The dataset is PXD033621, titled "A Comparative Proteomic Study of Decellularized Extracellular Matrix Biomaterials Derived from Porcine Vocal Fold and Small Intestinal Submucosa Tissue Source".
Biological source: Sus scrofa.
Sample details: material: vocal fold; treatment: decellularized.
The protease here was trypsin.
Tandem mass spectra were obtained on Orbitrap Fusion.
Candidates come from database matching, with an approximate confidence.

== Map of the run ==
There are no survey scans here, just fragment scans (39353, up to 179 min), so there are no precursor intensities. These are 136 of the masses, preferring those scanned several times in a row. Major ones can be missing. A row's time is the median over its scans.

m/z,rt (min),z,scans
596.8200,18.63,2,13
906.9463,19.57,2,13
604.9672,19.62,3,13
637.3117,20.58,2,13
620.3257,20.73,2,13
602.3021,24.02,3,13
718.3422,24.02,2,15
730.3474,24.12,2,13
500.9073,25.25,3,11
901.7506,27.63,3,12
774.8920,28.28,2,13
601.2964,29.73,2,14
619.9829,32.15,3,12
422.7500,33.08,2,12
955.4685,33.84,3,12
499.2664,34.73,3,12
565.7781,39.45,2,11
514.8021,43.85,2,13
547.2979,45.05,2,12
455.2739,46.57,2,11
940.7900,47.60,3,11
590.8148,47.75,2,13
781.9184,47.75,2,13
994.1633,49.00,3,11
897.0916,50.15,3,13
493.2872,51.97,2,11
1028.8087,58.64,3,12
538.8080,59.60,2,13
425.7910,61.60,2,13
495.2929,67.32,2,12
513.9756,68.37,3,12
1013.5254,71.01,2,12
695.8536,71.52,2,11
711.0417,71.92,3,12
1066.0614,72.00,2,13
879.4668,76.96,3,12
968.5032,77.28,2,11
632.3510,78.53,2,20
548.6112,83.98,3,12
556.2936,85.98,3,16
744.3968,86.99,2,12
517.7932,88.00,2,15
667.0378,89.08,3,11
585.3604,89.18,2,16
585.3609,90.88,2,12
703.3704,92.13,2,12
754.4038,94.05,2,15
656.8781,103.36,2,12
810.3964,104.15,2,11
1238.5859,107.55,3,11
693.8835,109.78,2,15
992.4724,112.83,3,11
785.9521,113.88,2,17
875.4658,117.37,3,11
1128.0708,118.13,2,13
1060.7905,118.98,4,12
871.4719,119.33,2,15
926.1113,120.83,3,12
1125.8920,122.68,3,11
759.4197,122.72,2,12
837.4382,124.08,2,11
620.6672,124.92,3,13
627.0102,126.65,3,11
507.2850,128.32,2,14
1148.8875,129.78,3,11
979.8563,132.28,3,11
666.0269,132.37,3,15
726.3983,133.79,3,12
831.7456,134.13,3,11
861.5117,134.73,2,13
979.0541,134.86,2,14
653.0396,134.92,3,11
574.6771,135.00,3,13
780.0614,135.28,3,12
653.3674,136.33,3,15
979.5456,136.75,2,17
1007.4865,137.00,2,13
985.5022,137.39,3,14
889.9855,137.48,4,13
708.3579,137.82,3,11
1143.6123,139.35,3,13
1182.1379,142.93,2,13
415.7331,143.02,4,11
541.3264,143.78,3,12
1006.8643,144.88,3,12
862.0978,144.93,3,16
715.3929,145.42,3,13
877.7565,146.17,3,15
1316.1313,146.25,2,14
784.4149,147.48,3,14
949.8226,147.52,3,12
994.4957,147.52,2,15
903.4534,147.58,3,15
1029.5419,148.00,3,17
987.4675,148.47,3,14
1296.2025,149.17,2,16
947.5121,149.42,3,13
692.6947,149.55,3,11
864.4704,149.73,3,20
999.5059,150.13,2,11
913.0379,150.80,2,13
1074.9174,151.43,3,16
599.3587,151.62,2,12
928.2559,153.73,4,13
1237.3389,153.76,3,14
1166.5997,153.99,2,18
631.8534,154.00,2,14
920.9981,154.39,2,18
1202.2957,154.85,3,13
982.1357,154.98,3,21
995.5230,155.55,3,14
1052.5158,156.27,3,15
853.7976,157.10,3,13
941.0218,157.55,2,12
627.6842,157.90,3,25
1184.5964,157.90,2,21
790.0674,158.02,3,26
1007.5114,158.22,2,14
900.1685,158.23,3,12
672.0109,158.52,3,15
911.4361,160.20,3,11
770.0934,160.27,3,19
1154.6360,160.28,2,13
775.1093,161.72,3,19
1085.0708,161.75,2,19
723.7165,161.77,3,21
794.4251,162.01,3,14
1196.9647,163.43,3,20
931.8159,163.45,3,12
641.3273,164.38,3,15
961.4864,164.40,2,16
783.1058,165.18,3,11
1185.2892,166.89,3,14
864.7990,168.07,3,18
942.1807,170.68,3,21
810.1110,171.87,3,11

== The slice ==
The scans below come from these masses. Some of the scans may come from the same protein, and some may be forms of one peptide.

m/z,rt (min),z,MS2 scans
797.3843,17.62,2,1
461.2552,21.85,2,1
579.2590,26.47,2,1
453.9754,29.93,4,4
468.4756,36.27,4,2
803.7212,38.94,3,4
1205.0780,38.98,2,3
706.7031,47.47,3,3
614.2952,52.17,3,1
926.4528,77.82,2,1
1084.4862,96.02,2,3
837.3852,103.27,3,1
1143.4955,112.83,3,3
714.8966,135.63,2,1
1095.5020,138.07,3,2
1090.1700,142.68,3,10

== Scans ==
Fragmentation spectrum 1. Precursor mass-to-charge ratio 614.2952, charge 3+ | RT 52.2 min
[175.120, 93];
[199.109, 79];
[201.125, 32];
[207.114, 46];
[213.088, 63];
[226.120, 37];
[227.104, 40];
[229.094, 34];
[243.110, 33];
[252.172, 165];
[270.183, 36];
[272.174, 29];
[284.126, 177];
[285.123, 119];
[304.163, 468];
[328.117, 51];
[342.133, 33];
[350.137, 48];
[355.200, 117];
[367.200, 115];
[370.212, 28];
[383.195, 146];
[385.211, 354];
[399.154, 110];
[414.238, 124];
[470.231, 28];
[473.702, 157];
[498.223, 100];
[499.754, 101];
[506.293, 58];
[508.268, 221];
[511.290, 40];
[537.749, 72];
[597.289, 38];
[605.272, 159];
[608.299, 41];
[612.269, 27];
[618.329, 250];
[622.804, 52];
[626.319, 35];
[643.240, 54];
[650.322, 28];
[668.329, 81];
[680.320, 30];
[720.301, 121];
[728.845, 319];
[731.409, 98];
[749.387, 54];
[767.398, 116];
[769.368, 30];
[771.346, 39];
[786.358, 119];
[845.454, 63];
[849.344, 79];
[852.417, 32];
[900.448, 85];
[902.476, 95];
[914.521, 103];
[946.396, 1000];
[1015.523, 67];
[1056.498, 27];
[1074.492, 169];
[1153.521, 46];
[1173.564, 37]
Marked peaks: 946.396 y7 | 304.163 y2 | 385.211 b3 | 728.845 y12 2+ | 284.126 internal PDA | 1074.492 y8 | 252.172 b2-H2O | 605.272 y4 | 473.702 y7 2+ | 383.195 internal PDAV | 414.238 internal DAVK | 720.301 y5 | 786.358 y13 2+ | 355.200 internal KPE | 767.398 b7 | 367.200 b3-H2O | 399.154 internal DPDA | 175.120 y1 | 668.329 b6 | 849.344 y6 | 199.109 internal PE-CO | 537.749 y8 2+ | 213.088 internal DP | 643.240 internal PEDWD | 749.387 b7-H2O | 622.804 y10 2+ | 328.117 internal DPD | 608.299 precursor-H2O 3+ | 227.104 internal PE | 511.290 internal PDAVK | 597.289 b5 | 1173.564 y9 | 270.183 b2 | 342.133 internal PED | 680.320 y11 2+ | 769.368 b13 2+ | 650.322 b6-H2O | 470.231 internal KPED
Proposed peptides:
1) (fo)-IKDPDAVKPEDWDER	fairly confident
Source protein: Calreticulin (CALR, P28491)

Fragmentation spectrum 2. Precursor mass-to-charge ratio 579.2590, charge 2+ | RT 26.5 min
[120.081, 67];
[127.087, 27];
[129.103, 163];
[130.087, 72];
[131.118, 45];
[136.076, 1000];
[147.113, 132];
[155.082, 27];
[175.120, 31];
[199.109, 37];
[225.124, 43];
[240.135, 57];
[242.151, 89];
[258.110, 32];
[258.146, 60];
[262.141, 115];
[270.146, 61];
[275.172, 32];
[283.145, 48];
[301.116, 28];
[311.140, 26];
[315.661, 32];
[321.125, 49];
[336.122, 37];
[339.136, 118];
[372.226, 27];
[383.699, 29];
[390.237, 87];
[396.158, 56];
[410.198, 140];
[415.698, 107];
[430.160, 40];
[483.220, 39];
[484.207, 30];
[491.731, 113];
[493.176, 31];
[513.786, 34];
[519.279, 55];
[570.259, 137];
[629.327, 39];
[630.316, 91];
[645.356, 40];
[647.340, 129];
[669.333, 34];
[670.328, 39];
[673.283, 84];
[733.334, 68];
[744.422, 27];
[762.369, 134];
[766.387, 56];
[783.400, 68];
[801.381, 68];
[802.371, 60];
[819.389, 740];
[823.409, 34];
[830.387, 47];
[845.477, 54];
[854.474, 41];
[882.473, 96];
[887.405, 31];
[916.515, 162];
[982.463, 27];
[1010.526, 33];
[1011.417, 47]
Marked peaks: 136.076 Y immonium | 819.389 y7 | 129.103 y1-H2O | 410.198 y7 2+ | 570.259 precursor-H2O 2+ | 762.369 y6 | 147.113 y1 | 647.340 y5 | 339.136 b2 | 262.141 y2 | 491.731 y8 2+ | 630.316 y5-NH3 | 390.237 y3 | 130.087 y1-NH3 | 801.381 y7-H2O | 120.081 F immonium | 258.146 internal EK | 240.135 internal EK-H2O | 396.158 b3 | 519.279 y4 | 321.125 b2-H2O | 1011.417 b8 | 430.160 internal GDQE | 629.327 y5-H2O | 483.220 y8-NH3 2+ | 336.122 internal YGD | 258.110 internal QE | 315.661 y5-NH3 2+ | 493.176 b4-H2O | 301.116 internal GDQ | 372.226 y3-H2O | 311.140 a2
Proposed peptides:
1) (fo)-FYGDQEKDK	leaning
Source protein: Calreticulin (CALR, P28491), if the peptide is right

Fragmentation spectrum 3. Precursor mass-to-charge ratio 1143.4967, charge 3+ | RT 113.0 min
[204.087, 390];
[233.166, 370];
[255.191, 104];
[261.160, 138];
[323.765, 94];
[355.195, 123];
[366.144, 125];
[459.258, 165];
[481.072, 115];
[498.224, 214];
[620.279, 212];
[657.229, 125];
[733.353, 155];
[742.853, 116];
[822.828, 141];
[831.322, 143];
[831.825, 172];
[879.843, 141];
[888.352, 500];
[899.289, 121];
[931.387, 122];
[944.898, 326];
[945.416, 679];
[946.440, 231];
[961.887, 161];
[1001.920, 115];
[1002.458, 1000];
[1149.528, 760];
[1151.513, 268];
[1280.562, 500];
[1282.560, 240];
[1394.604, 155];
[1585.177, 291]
Marked peaks: 1002.458 y10 | 1149.528 y11 | 1280.562 y12 | 233.166 a2 | 498.224 internal PDGLD | 459.258 y5 | 733.353 y7 | 261.160 b2
Proposed peptides:
1) LFPDGLDQTDMHGDSEYNIMFGPDIC(cm)GPGTK	tentative
Source protein: Calreticulin (CALR, P28491), if the peptide is right

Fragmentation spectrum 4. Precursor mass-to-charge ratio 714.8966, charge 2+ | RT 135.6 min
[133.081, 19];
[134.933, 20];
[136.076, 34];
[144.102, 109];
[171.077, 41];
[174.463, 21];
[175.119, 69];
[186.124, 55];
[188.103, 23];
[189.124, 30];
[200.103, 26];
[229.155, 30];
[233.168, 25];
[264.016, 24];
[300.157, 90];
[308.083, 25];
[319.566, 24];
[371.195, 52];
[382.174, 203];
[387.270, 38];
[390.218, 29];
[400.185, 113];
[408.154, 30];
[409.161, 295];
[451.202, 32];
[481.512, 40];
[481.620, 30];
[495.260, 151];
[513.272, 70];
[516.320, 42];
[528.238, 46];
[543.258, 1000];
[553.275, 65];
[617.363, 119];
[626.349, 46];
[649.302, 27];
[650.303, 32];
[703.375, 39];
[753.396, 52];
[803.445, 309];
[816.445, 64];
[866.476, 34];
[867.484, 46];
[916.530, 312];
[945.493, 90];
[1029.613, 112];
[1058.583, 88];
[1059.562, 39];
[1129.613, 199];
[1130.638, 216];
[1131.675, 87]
Marked peaks: 916.530 y7 | 803.445 y6 | 382.174 b4-H2O | 495.260 b5-H2O | 617.363 y5 | 400.185 b4 | 1029.613 y8 | 513.272 b5 | 175.119 y1 | 626.349 b6 | 516.320 y4 | 171.077 b2 | 387.270 y3
Proposed peptides:
1) (fo)-AAQTLLWTELVR	fairly confident
Source protein: NADH dehydrogenase [ubiquinone] iron-sulfur protein 8, mitochondrial (NDUFS8, A0A4X1SVK9)

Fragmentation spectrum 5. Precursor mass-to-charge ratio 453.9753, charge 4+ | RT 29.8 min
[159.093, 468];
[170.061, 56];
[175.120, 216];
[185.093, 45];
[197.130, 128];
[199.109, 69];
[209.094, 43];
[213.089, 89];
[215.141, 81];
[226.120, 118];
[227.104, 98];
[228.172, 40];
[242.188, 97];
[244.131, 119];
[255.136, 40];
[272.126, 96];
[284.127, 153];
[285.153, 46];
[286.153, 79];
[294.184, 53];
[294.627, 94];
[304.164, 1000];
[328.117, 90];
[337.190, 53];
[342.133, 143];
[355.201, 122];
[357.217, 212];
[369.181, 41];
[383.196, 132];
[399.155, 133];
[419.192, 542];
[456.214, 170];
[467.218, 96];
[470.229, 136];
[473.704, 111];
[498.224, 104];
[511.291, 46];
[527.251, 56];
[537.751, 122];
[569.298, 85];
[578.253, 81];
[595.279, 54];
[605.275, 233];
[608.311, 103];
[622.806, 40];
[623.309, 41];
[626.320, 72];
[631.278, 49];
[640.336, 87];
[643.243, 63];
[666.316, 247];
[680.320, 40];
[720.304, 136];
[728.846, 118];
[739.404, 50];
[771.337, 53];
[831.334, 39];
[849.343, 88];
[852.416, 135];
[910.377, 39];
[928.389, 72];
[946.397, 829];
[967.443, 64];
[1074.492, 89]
Relative to scan 1, the neutral mass is about 27.99 Da lighter. The peaks in common include scan 1's y6, y7, y7 2+, y8, y8 2+, y10 2+, y11 2+ and y12 2+. Moved by the same mass: that scan's b2 to 242.188, b3 to 357.217, b5 to 569.298, b6 to 640.336, b7 to 739.404.
Marked peaks: 304.164 y2 | 946.397 y7 | 419.192 y3 | 159.093 W immonium | 605.275 y4 | 175.120 y1 | 357.217 b3 | 456.214 internal KDPD | 284.127 internal PDA | 342.133 internal PED | 470.229 internal KPED | 720.304 y5 | 399.155 internal DPDA | 383.196 internal PDAV | 355.201 internal KPE | 537.751 y8 2+ | 244.131 internal KD | 728.846 y12 2+ | 473.704 y7 2+ | 227.104 internal PE | 242.188 b2 | 294.627 y4-NH3 2+ | 328.117 internal DPD | 213.089 internal DP | 1074.492 y8 | 849.343 y6 | 640.336 b6 | 569.298 b5 | 286.153 y2-H2O | 928.389 y7-H2O | 199.109 internal PE-CO | 643.243 internal PEDWD | 337.190 internal KPE-H2O | 739.404 b7 | 511.291 internal PDAVK | 285.153 b5 2+ | 185.093 internal DP-CO | 209.094 internal PE-H2O | 623.309 b6-NH3 | 680.320 y11 2+ | 622.806 y10 2+ | 228.172 internal VK | 831.334 y6-H2O
Proposed peptides:
1) IKDPDAVKPEDWDER	confident
Source protein: Calreticulin (CALR, P28491)

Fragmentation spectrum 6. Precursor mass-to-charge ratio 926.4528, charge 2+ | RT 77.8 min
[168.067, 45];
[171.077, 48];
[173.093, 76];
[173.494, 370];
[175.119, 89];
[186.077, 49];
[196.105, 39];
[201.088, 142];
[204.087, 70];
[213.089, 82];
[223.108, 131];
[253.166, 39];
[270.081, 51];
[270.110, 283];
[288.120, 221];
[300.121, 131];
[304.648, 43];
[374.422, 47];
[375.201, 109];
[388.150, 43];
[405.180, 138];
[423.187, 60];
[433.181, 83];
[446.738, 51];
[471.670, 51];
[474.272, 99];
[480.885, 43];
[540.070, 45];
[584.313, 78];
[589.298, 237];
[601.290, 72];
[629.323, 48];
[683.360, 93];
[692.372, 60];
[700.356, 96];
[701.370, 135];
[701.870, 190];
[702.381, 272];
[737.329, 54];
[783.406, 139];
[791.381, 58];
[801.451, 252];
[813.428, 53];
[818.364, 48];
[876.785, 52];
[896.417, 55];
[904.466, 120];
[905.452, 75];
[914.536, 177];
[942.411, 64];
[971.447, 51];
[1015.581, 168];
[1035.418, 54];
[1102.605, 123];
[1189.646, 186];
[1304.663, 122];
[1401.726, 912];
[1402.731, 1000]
Marked peaks: 1402.731 y13 13C | 1401.726 y13 | 270.110 b3-H2O | 702.381 y6 | 801.451 y7 | 589.298 y5 | 288.120 b3 | 701.870 y13 2+ 13C | 1189.646 y11 | 914.536 y8 | 1015.581 y9 | 201.088 b2 | 701.370 y13 2+ | 300.121 internal PDS | 1102.605 y10 | 1304.663 y12 | 375.201 y3 | 474.272 y4 | 175.119 y1 | 213.089 internal PD | 173.093 a2
Proposed peptides:
1) AESYPDSSTLVIDVAER	confident
Source protein: Myosin-binding protein C, slow-type (MYBPC1, A0A4X1T308)

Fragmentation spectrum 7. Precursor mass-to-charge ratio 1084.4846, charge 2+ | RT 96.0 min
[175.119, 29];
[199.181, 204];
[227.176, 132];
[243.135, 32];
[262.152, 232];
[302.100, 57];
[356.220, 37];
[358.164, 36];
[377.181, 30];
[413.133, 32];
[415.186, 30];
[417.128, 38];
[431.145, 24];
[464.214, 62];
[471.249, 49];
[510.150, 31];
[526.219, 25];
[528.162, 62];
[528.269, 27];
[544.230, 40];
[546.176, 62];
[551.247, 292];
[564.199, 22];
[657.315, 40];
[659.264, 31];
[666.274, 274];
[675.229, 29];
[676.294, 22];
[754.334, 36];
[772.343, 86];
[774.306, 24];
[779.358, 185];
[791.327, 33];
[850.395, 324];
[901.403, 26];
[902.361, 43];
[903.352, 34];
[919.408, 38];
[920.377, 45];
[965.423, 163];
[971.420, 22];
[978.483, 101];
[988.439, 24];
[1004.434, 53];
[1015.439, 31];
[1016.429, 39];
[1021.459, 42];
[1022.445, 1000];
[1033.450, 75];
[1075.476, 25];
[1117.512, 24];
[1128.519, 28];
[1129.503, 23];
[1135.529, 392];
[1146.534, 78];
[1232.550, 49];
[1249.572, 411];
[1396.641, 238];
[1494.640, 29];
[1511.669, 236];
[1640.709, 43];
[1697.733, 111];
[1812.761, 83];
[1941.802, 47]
Marked peaks: no assignments
Proposed peptides: none found

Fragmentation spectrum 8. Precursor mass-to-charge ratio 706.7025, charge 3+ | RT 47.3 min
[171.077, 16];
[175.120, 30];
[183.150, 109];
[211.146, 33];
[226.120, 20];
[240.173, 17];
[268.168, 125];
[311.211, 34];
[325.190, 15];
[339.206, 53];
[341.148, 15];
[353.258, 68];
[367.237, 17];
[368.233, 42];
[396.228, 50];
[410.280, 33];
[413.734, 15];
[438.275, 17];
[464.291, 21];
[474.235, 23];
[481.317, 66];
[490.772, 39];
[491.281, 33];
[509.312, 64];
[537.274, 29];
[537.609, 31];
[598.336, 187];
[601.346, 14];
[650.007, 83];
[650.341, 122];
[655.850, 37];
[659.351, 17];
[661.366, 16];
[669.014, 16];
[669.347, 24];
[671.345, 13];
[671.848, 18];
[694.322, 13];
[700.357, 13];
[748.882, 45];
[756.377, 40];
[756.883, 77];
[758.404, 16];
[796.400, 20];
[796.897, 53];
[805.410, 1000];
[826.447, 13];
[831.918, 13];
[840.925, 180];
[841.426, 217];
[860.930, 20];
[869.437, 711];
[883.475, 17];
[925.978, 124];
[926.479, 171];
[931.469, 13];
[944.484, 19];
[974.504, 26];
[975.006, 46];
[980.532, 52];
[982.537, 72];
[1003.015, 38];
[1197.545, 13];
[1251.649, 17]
Marked peaks: 805.410 y16 2+ | 869.437 y18 2+ | 841.426 y17 2+ 13C | 598.336 y12 2+ | 840.925 y17 2+ | 926.479 y19 2+ 13C | 268.168 b3 | 925.978 y19 2+ | 650.341 y20 3+ 13C | 183.150 internal PL-CO | 650.007 y20 3+ | 982.537 y10 | 481.317 a6 | 509.312 b6 | 339.206 internal PLGA | 796.897 y16-NH3 2+ | 975.006 y20 2+ 13C | 748.882 y15 2+ | 1003.015 y21 2+ | 655.850 y13 2+ | 211.146 internal PL | 410.280 a5 | 175.120 y1 | 974.504 y20 2+ | 669.347 y21 3+ 13C | 860.930 y18-NH3 2+ | 796.400 y16-H2O 2+ | 438.275 b5 | 240.173 a3 | 669.014 y21 3+ | 661.366 b8-H2O | 171.077 internal P(ox)G | 325.190 internal GPLG | 831.918 y17-H2O 2+
Proposed peptides:
1) LGPLGAP(ox)GEDGRP(ox)GPP(ox)GSIGIR	leaning
Source protein: Collagen type V alpha 2 chain (COL5A2, A0A8D0XNT6), if the peptide is right

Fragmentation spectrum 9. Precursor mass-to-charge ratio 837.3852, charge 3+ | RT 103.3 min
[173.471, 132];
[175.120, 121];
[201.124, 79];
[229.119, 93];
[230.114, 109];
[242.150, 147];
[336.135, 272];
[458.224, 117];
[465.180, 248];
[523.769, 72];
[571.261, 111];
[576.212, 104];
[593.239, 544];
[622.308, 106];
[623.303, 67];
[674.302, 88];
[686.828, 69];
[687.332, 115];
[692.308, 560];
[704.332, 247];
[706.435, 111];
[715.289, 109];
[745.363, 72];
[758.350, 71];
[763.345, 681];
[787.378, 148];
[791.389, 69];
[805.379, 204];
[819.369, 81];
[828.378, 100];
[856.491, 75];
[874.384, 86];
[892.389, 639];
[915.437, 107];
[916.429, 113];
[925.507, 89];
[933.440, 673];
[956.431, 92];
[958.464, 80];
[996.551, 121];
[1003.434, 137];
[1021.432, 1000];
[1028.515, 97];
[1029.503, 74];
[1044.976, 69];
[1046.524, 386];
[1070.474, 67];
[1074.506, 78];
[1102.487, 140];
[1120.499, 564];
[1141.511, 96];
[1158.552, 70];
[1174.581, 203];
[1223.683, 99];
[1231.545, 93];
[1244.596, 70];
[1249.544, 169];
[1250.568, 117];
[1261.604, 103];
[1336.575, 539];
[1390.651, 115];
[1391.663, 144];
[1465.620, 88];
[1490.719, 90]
Marked peaks: 1021.432 y8 | 763.345 y6 | 933.440 b8 | 892.389 y7 | 1120.499 y9 | 692.308 y5 | 593.239 y4 | 1336.575 y11 | 1046.524 b9 | 336.135 y2 | 465.180 y3 | 704.332 b6 | 805.379 b7 | 1174.581 b10 | 1249.544 y10 | 787.378 b7-H2O | 242.150 internal QL | 1391.663 b12 13C | 1102.487 y9-H2O | 175.120 y1 | 458.224 internal DLTQ | 687.332 b12-H2O 2+ 13C | 1390.651 b12 | 230.114 internal TQ | 915.437 b8-H2O | 622.308 b11-H2O 2+ | 576.212 y4-NH3 | 1261.604 b11 | 1028.515 b9-H2O | 229.119 internal DL | 674.302 y5-H2O | 874.384 y7-H2O | 201.124 internal DL-CO | 1029.503 b9-NH3 | 523.769 b9 2+ | 745.363 b13 2+ | 1244.596 b11-NH3 | 686.828 b12-H2O 2+
Proposed peptides:
1) KMESDLTQLQSEVEEAVQEC(cm)R	confident
Source protein: Myosin-6 (LOC100736765, A0A8D1DYI9)

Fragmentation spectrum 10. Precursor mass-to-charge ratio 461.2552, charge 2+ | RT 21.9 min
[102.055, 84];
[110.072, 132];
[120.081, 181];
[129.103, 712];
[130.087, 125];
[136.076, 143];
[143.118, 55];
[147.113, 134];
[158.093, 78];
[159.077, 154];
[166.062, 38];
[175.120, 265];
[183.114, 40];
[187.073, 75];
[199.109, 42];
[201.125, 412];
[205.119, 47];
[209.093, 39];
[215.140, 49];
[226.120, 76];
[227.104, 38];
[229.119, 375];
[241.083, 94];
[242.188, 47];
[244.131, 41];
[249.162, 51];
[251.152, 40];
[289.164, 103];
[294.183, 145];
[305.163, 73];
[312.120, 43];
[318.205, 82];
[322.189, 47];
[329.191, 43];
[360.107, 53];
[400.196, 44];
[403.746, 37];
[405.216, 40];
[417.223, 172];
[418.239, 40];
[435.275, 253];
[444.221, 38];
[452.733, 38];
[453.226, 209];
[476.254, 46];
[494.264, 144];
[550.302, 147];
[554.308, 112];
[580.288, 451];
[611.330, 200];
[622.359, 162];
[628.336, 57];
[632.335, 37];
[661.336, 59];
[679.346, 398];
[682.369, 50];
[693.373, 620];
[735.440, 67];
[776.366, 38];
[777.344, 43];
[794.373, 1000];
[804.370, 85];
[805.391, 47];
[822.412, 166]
Marked peaks: 129.103 y1-H2O | 120.081 F immonium | 622.359 y5 | 159.077 a2 | 294.183 y2 | 494.264 y4 | 147.113 y1 | 130.087 y1-NH3 | 102.055 E immonium | 187.073 b2 | 735.440 y6 | 628.336 b6 | 476.254 y4-H2O | 405.216 y3-H2O | 403.746 y7 2+
Proposed peptides:
1) DALKAEFK	confident
Source protein: ATP synthase F1 subunit epsilon (A0A8D0X6E8)
Probably co-isolated: VEIYQGGR [z=2] - 175.120 y1 | 229.119 b2 | 289.164 y3 | 417.223 y4 | 580.288 y5 | 693.373 y6 | 822.412 y7

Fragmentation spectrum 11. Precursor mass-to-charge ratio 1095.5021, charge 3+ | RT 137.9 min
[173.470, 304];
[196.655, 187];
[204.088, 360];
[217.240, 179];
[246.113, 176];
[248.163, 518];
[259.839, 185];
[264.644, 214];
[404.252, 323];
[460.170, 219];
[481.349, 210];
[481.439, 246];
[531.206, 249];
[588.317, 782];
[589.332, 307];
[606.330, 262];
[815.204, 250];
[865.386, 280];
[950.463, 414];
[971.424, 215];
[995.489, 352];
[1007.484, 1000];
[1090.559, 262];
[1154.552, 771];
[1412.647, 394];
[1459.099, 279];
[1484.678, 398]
Marked peaks: 1007.484 y9 | 588.317 y5-H2O | 1154.552 y10 | 248.163 y2 | 950.463 y8 | 1412.647 y12 | 995.489 b9 | 404.252 y4 | 865.386 b8-NH3 | 1090.559 b10-H2O | 606.330 y5 | 460.170 internal TNDE | 246.113 b3
Proposed peptides:
1) SGTIFDNFLITNDEAYAEEFGNETW(ox)GVTK	tentative
Source protein: Calreticulin (CALR, P28491), if the peptide is right

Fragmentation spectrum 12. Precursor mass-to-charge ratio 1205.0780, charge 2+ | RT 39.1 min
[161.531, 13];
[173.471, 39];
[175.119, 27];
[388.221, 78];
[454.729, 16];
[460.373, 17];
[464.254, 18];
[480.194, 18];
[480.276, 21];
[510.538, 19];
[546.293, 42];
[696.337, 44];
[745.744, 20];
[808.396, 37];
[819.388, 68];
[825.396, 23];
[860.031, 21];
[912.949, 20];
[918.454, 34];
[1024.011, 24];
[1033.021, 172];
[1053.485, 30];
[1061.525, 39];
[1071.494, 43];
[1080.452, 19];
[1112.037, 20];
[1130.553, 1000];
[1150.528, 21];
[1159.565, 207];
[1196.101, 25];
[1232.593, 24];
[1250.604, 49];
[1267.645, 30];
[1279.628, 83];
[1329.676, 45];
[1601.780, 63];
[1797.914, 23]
Marked peaks: 1159.565 y13 | 1033.021 y23 2+ | 388.221 y4 | 819.388 y9 | 1601.780 y18 | 1250.604 b14 | 1329.676 y15 | 546.293 y6 | 1061.525 y24 2+ | 808.396 b9 | 918.454 y10 | 1232.593 b14-H2O | 1024.011 y23-H2O 2+ | 1797.914 y20 | 1112.037 y25 2+ | 464.254 internal PP(ox)GPV
Proposed peptides:
1) GETGPP(ox)GPVGSQGLP(ox)GAVGTDGTP(ox)GAK	doubtful
Source protein: Collagen type V alpha 2 chain (COL5A2, A0A8D0XNT6), if the peptide is right

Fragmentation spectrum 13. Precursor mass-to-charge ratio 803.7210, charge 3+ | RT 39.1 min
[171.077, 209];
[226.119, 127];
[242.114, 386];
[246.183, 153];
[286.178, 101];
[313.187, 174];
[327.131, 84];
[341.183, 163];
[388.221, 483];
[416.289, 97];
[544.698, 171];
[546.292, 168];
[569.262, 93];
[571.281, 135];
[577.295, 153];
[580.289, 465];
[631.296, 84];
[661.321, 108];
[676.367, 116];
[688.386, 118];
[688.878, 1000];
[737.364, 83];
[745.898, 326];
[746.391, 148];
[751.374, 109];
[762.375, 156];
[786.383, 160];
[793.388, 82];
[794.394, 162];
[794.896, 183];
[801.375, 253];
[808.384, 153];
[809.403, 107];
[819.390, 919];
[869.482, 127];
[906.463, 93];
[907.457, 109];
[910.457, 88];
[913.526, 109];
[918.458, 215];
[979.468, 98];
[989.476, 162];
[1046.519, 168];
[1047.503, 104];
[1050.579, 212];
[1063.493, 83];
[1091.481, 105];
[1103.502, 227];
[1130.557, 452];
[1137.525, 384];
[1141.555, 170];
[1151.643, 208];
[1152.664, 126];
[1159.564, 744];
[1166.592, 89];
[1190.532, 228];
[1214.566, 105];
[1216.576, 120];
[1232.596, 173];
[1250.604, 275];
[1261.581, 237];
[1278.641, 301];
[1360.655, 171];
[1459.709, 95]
Marked peaks: 819.390 y9 | 1159.564 y13 | 388.221 y4 | 580.289 y13 2+ | 242.114 internal P(ox)GA | 1137.525 b13 | 1250.604 b14 | 801.375 y9-H2O | 918.458 y10 | 1232.596 b14-H2O | 1141.555 y13-H2O | 1046.519 y12 | 546.292 y6 | 341.183 internal PVGS | 762.375 y8 | 808.384 b9 | 571.281 y13-H2O 2+ | 661.321 y7 | 327.131 b4-H2O
Proposed peptides:
1) GETGPP(ox)GPVGSQGLP(ox)GAVGTDGTP(ox)GAK	doubtful
2) GETGPPGP(ox)VGSQGLP(ox)GAVGTDGTP(ox)GAK	doubtful
The doubt is over which residue is modified.
Source protein: Collagen type V alpha 2 chain (COL5A2, A0A8D0XNT6), if the peptide is right

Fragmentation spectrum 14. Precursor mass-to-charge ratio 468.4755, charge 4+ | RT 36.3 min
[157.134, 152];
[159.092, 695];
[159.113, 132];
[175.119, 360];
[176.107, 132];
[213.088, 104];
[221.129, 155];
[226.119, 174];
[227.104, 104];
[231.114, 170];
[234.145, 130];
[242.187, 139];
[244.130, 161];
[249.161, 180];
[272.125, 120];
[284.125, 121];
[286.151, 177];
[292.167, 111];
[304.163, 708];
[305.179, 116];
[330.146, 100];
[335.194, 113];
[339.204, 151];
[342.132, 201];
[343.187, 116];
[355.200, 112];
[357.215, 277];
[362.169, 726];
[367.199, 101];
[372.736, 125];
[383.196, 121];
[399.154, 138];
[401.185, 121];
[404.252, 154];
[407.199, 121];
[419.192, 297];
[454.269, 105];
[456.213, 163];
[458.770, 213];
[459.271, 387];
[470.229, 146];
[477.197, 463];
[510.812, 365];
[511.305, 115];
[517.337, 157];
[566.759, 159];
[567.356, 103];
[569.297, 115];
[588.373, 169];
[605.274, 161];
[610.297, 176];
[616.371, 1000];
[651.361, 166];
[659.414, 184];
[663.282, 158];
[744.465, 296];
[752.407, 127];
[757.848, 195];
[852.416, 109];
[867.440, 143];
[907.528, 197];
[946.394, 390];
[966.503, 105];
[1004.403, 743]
Compared with scan 5, this peptide measures about 58.00 Da heavier. The peaks in common include that scan's b2, b3, b5, y1, y2, y3, y4 and y7. Shifted by that mass, divided by the ion's charge: that scan's y8 2+ to 566.759, y12 2+ to 757.848.
Marked peaks: 304.163 y2 | 159.092 W immonium | 946.394 y7 | 175.119 y1 | 419.192 y3 | 357.215 b3 | 342.132 internal PED | 757.848 y12 2+ | 286.151 y2-H2O | 456.213 internal KDPD | 605.274 y4 | 566.759 y8 2+ | 339.204 b3-H2O | 242.187 b2 | 399.154 internal DPDA | 284.125 internal PDA | 401.185 y3-H2O | 383.196 internal PDAV | 569.297 b5 | 454.269 b4
Proposed peptides:
1) IKDPDAVK(cm)PEDWDER	leaning
Source protein: Calreticulin (CALR, P28491), if the peptide is right

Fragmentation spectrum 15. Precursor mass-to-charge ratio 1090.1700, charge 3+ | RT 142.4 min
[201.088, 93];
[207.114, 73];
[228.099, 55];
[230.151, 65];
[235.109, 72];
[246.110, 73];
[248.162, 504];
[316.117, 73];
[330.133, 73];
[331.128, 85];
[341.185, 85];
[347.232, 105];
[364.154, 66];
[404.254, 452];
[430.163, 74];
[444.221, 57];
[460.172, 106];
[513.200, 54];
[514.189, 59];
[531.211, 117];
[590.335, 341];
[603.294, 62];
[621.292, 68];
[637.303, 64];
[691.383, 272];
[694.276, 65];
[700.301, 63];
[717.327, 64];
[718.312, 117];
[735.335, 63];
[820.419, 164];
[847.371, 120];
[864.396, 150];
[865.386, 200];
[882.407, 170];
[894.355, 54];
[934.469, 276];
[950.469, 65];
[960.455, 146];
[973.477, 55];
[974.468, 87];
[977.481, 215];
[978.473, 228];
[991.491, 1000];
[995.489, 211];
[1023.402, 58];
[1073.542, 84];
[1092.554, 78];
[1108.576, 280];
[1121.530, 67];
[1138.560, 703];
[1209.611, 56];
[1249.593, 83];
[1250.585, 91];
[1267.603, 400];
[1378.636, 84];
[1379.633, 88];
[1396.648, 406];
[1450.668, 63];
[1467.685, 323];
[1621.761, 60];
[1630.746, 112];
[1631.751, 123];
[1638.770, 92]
Marked peaks: 991.491 y9 | 1138.560 y10 | 248.162 y2 | 404.254 y4 | 1396.648 y12 | 1267.603 y11 | 590.335 y5 | 1467.685 y13 | 1108.576 b10 | 934.469 y8 | 691.383 y6 | 977.481 b9-H2O | 995.489 b9 | 865.386 b8-NH3 | 882.407 b8 | 820.419 y7 | 864.396 b8-H2O | 1631.751 y14 13C | 718.312 b7-NH3 | 1630.746 y14 | 460.172 internal TNDE | 347.232 y3 | 201.088 internal EA | 1638.770 b15 | 1250.585 y11-NH3 | 1379.633 y12-NH3 | 974.468 y9-NH3 | 341.185 b4-H2O | 331.128 internal TND | 1378.636 y12-H2O | 1249.593 y11-H2O | 430.163 internal NDEA | 207.114 internal AY-CO | 316.117 internal DEA | 246.110 b3 | 330.133 internal AEE | 235.109 internal AY | 621.292 b6 | 1121.530 y10-NH3 | 364.154 internal EAY | 230.151 y2-H2O | 717.327 b7-H2O | 735.335 b7 | 1450.668 y13-NH3 | 1621.761 b15-NH3 | 973.477 y9-H2O | 228.099 b3-H2O
Proposed peptides:
1) SGTIFDNFLITNDEAYAEEFGNETWGVTK	confident
Source protein: Calreticulin (CALR, P28491)

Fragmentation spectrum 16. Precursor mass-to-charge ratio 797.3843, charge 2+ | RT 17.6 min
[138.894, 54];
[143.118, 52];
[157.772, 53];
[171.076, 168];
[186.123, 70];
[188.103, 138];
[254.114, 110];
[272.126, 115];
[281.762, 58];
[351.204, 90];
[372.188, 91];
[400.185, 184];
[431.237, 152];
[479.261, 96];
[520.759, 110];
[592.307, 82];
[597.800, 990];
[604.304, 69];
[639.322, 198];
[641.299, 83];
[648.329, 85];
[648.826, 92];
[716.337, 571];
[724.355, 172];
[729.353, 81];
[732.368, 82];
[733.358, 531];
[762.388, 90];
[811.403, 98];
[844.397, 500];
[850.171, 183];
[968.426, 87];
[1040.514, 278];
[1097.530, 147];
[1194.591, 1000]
Marked peaks: 1194.591 y13 | 597.800 y13 2+ | 716.337 y7 | 733.358 y16 2+ | 844.397 y9 | 1040.514 y11 | 639.322 y14-H2O 2+ | 400.185 b5 | 724.355 y16-H2O 2+ | 171.076 internal P(ox)G | 431.237 y4 | 1097.530 y12 | 272.126 internal P(ox)GT | 254.114 internal P(ox)GT-H2O | 520.759 y11 2+ | 479.261 internal PGPVGA | 648.826 y14 2+ 13C | 372.188 a5 | 351.204 internal PGPV | 648.329 y14 2+ | 732.368 b9-H2O
Proposed peptides:
1) GAP(ox)GTPGPVGAP(ox)GDAGQR	tentative
Source protein: Collagen type V alpha 2 chain (COL5A2, A0A8D0XNT6), if the peptide is right

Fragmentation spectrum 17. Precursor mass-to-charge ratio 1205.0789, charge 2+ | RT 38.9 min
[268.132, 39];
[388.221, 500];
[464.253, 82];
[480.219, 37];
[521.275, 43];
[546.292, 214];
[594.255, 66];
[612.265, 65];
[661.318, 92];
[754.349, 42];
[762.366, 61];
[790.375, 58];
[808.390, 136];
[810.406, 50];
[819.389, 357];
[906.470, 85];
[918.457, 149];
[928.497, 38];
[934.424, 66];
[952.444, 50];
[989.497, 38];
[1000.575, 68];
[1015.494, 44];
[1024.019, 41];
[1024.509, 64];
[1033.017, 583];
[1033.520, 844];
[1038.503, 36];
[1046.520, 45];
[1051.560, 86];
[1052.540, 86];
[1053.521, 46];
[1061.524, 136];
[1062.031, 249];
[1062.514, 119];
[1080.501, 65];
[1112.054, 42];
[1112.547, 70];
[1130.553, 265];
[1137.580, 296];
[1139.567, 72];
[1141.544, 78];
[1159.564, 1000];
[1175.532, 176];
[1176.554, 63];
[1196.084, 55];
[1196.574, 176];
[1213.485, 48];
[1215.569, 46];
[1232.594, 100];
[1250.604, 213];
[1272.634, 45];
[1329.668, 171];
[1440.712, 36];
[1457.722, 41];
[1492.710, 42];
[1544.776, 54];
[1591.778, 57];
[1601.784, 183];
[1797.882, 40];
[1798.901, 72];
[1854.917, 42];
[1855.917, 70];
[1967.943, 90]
Marked peaks: 1159.564 y13 | 1033.520 y23 2+ 13C | 1033.017 y23 2+ | 388.221 y4 | 819.389 y9 | 1062.031 y24 2+ 13C | 546.292 y6 | 1250.604 b14 | 1601.784 y18 | 1196.574 precursor-NH3 2+ | 1329.668 y15 | 918.457 y10 | 808.390 b9 | 1061.524 y24 2+ | 1232.594 b14-H2O | 661.318 y7 | 464.253 internal PP(ox)GPV | 1141.544 y13-H2O | 1855.917 y21 13C | 1112.547 y25 2+ 13C | 594.255 b7-H2O | 934.424 b11-H2O | 1080.501 b12 | 612.265 b7 | 1024.509 y23-NH3 2+ | 762.366 y8 | 790.375 b9-H2O | 1196.084 precursor-H2O 2+ | 1544.776 y17 | 952.444 b11 | 1272.634 y14 | 1046.520 y12 | 521.275 internal PP(ox)GPVG | 1854.917 y21 | 1112.054 y25 2+ | 1024.019 y23-H2O 2+ | 1457.722 y16 | 268.132 internal GPP(ox) | 989.497 y11 | 1440.712 y16-NH3
Proposed peptides:
1) GETGPP(ox)GPVGSQGLP(ox)GAVGTDGTP(ox)GAK	leaning
2) GETGP(ox)PGPVGSQGLP(ox)GAVGTDGTP(ox)GAK	doubtful
The doubt is over which residue is modified.
Source protein: Collagen type V alpha 2 chain (COL5A2, A0A8D0XNT6), if the peptide is right

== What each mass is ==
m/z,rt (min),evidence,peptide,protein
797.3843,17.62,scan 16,GAP(ox)GTPGPVGAP(ox)GDAGQR (only a guess),"COL5A2, if the peptide is right"
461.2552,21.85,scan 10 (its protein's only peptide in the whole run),DALKAEFK,ATP synthase F1 subunit epsilon (A0A8D0X6E8) (rests on one peptide)
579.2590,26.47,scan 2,(fo)-FYGDQEKDK (uncertain),"CALR, if the peptide is right"
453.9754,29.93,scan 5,IKDPDAVKPEDWDER,CALR
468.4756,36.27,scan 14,IKDPDAVK(cm)PEDWDER (uncertain),"CALR, if the peptide is right"
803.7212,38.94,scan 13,GETGPP(ox)GPVGSQGLP(ox)GAVGTDGTP(ox)GAK (only a guess),"COL5A2, if the peptide is right"
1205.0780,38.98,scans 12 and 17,GETGPP(ox)GPVGSQGLP(ox)GAVGTDGTP(ox)GAK (uncertain),"COL5A2, if the peptide is right"
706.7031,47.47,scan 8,LGPLGAP(ox)GEDGRP(ox)GPP(ox)GSIGIR (uncertain),"COL5A2, if the peptide is right"
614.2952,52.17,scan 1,(fo)-IKDPDAVKPEDWDER,CALR
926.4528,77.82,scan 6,AESYPDSSTLVIDVAER,MYBPC1
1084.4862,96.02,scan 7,unknown,-
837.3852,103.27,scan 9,KMESDLTQLQSEVEEAVQEC(cm)R,Myosin-6 (A0A8D1DYI9)
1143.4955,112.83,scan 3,LFPDGLDQTDMHGDSEYNIMFGPDIC(cm)GPGTK (uncertain),"CALR, if the peptide is right"
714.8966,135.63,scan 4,(fo)-AAQTLLWTELVR,NDUFS8
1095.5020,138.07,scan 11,SGTIFDNFLITNDEAYAEEFGNETW(ox)GVTK (only a guess),"CALR, if the peptide is right"
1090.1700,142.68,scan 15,SGTIFDNFLITNDEAYAEEFGNETWGVTK,CALR

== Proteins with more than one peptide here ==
- Scans 1, 5 and 15: 2 peptides of Calreticulin (CALR, P28491). These scans cover residues 208-222 and 323-351 of its 417 residues. Scans 2, 3, 11 and 14 may belong here too.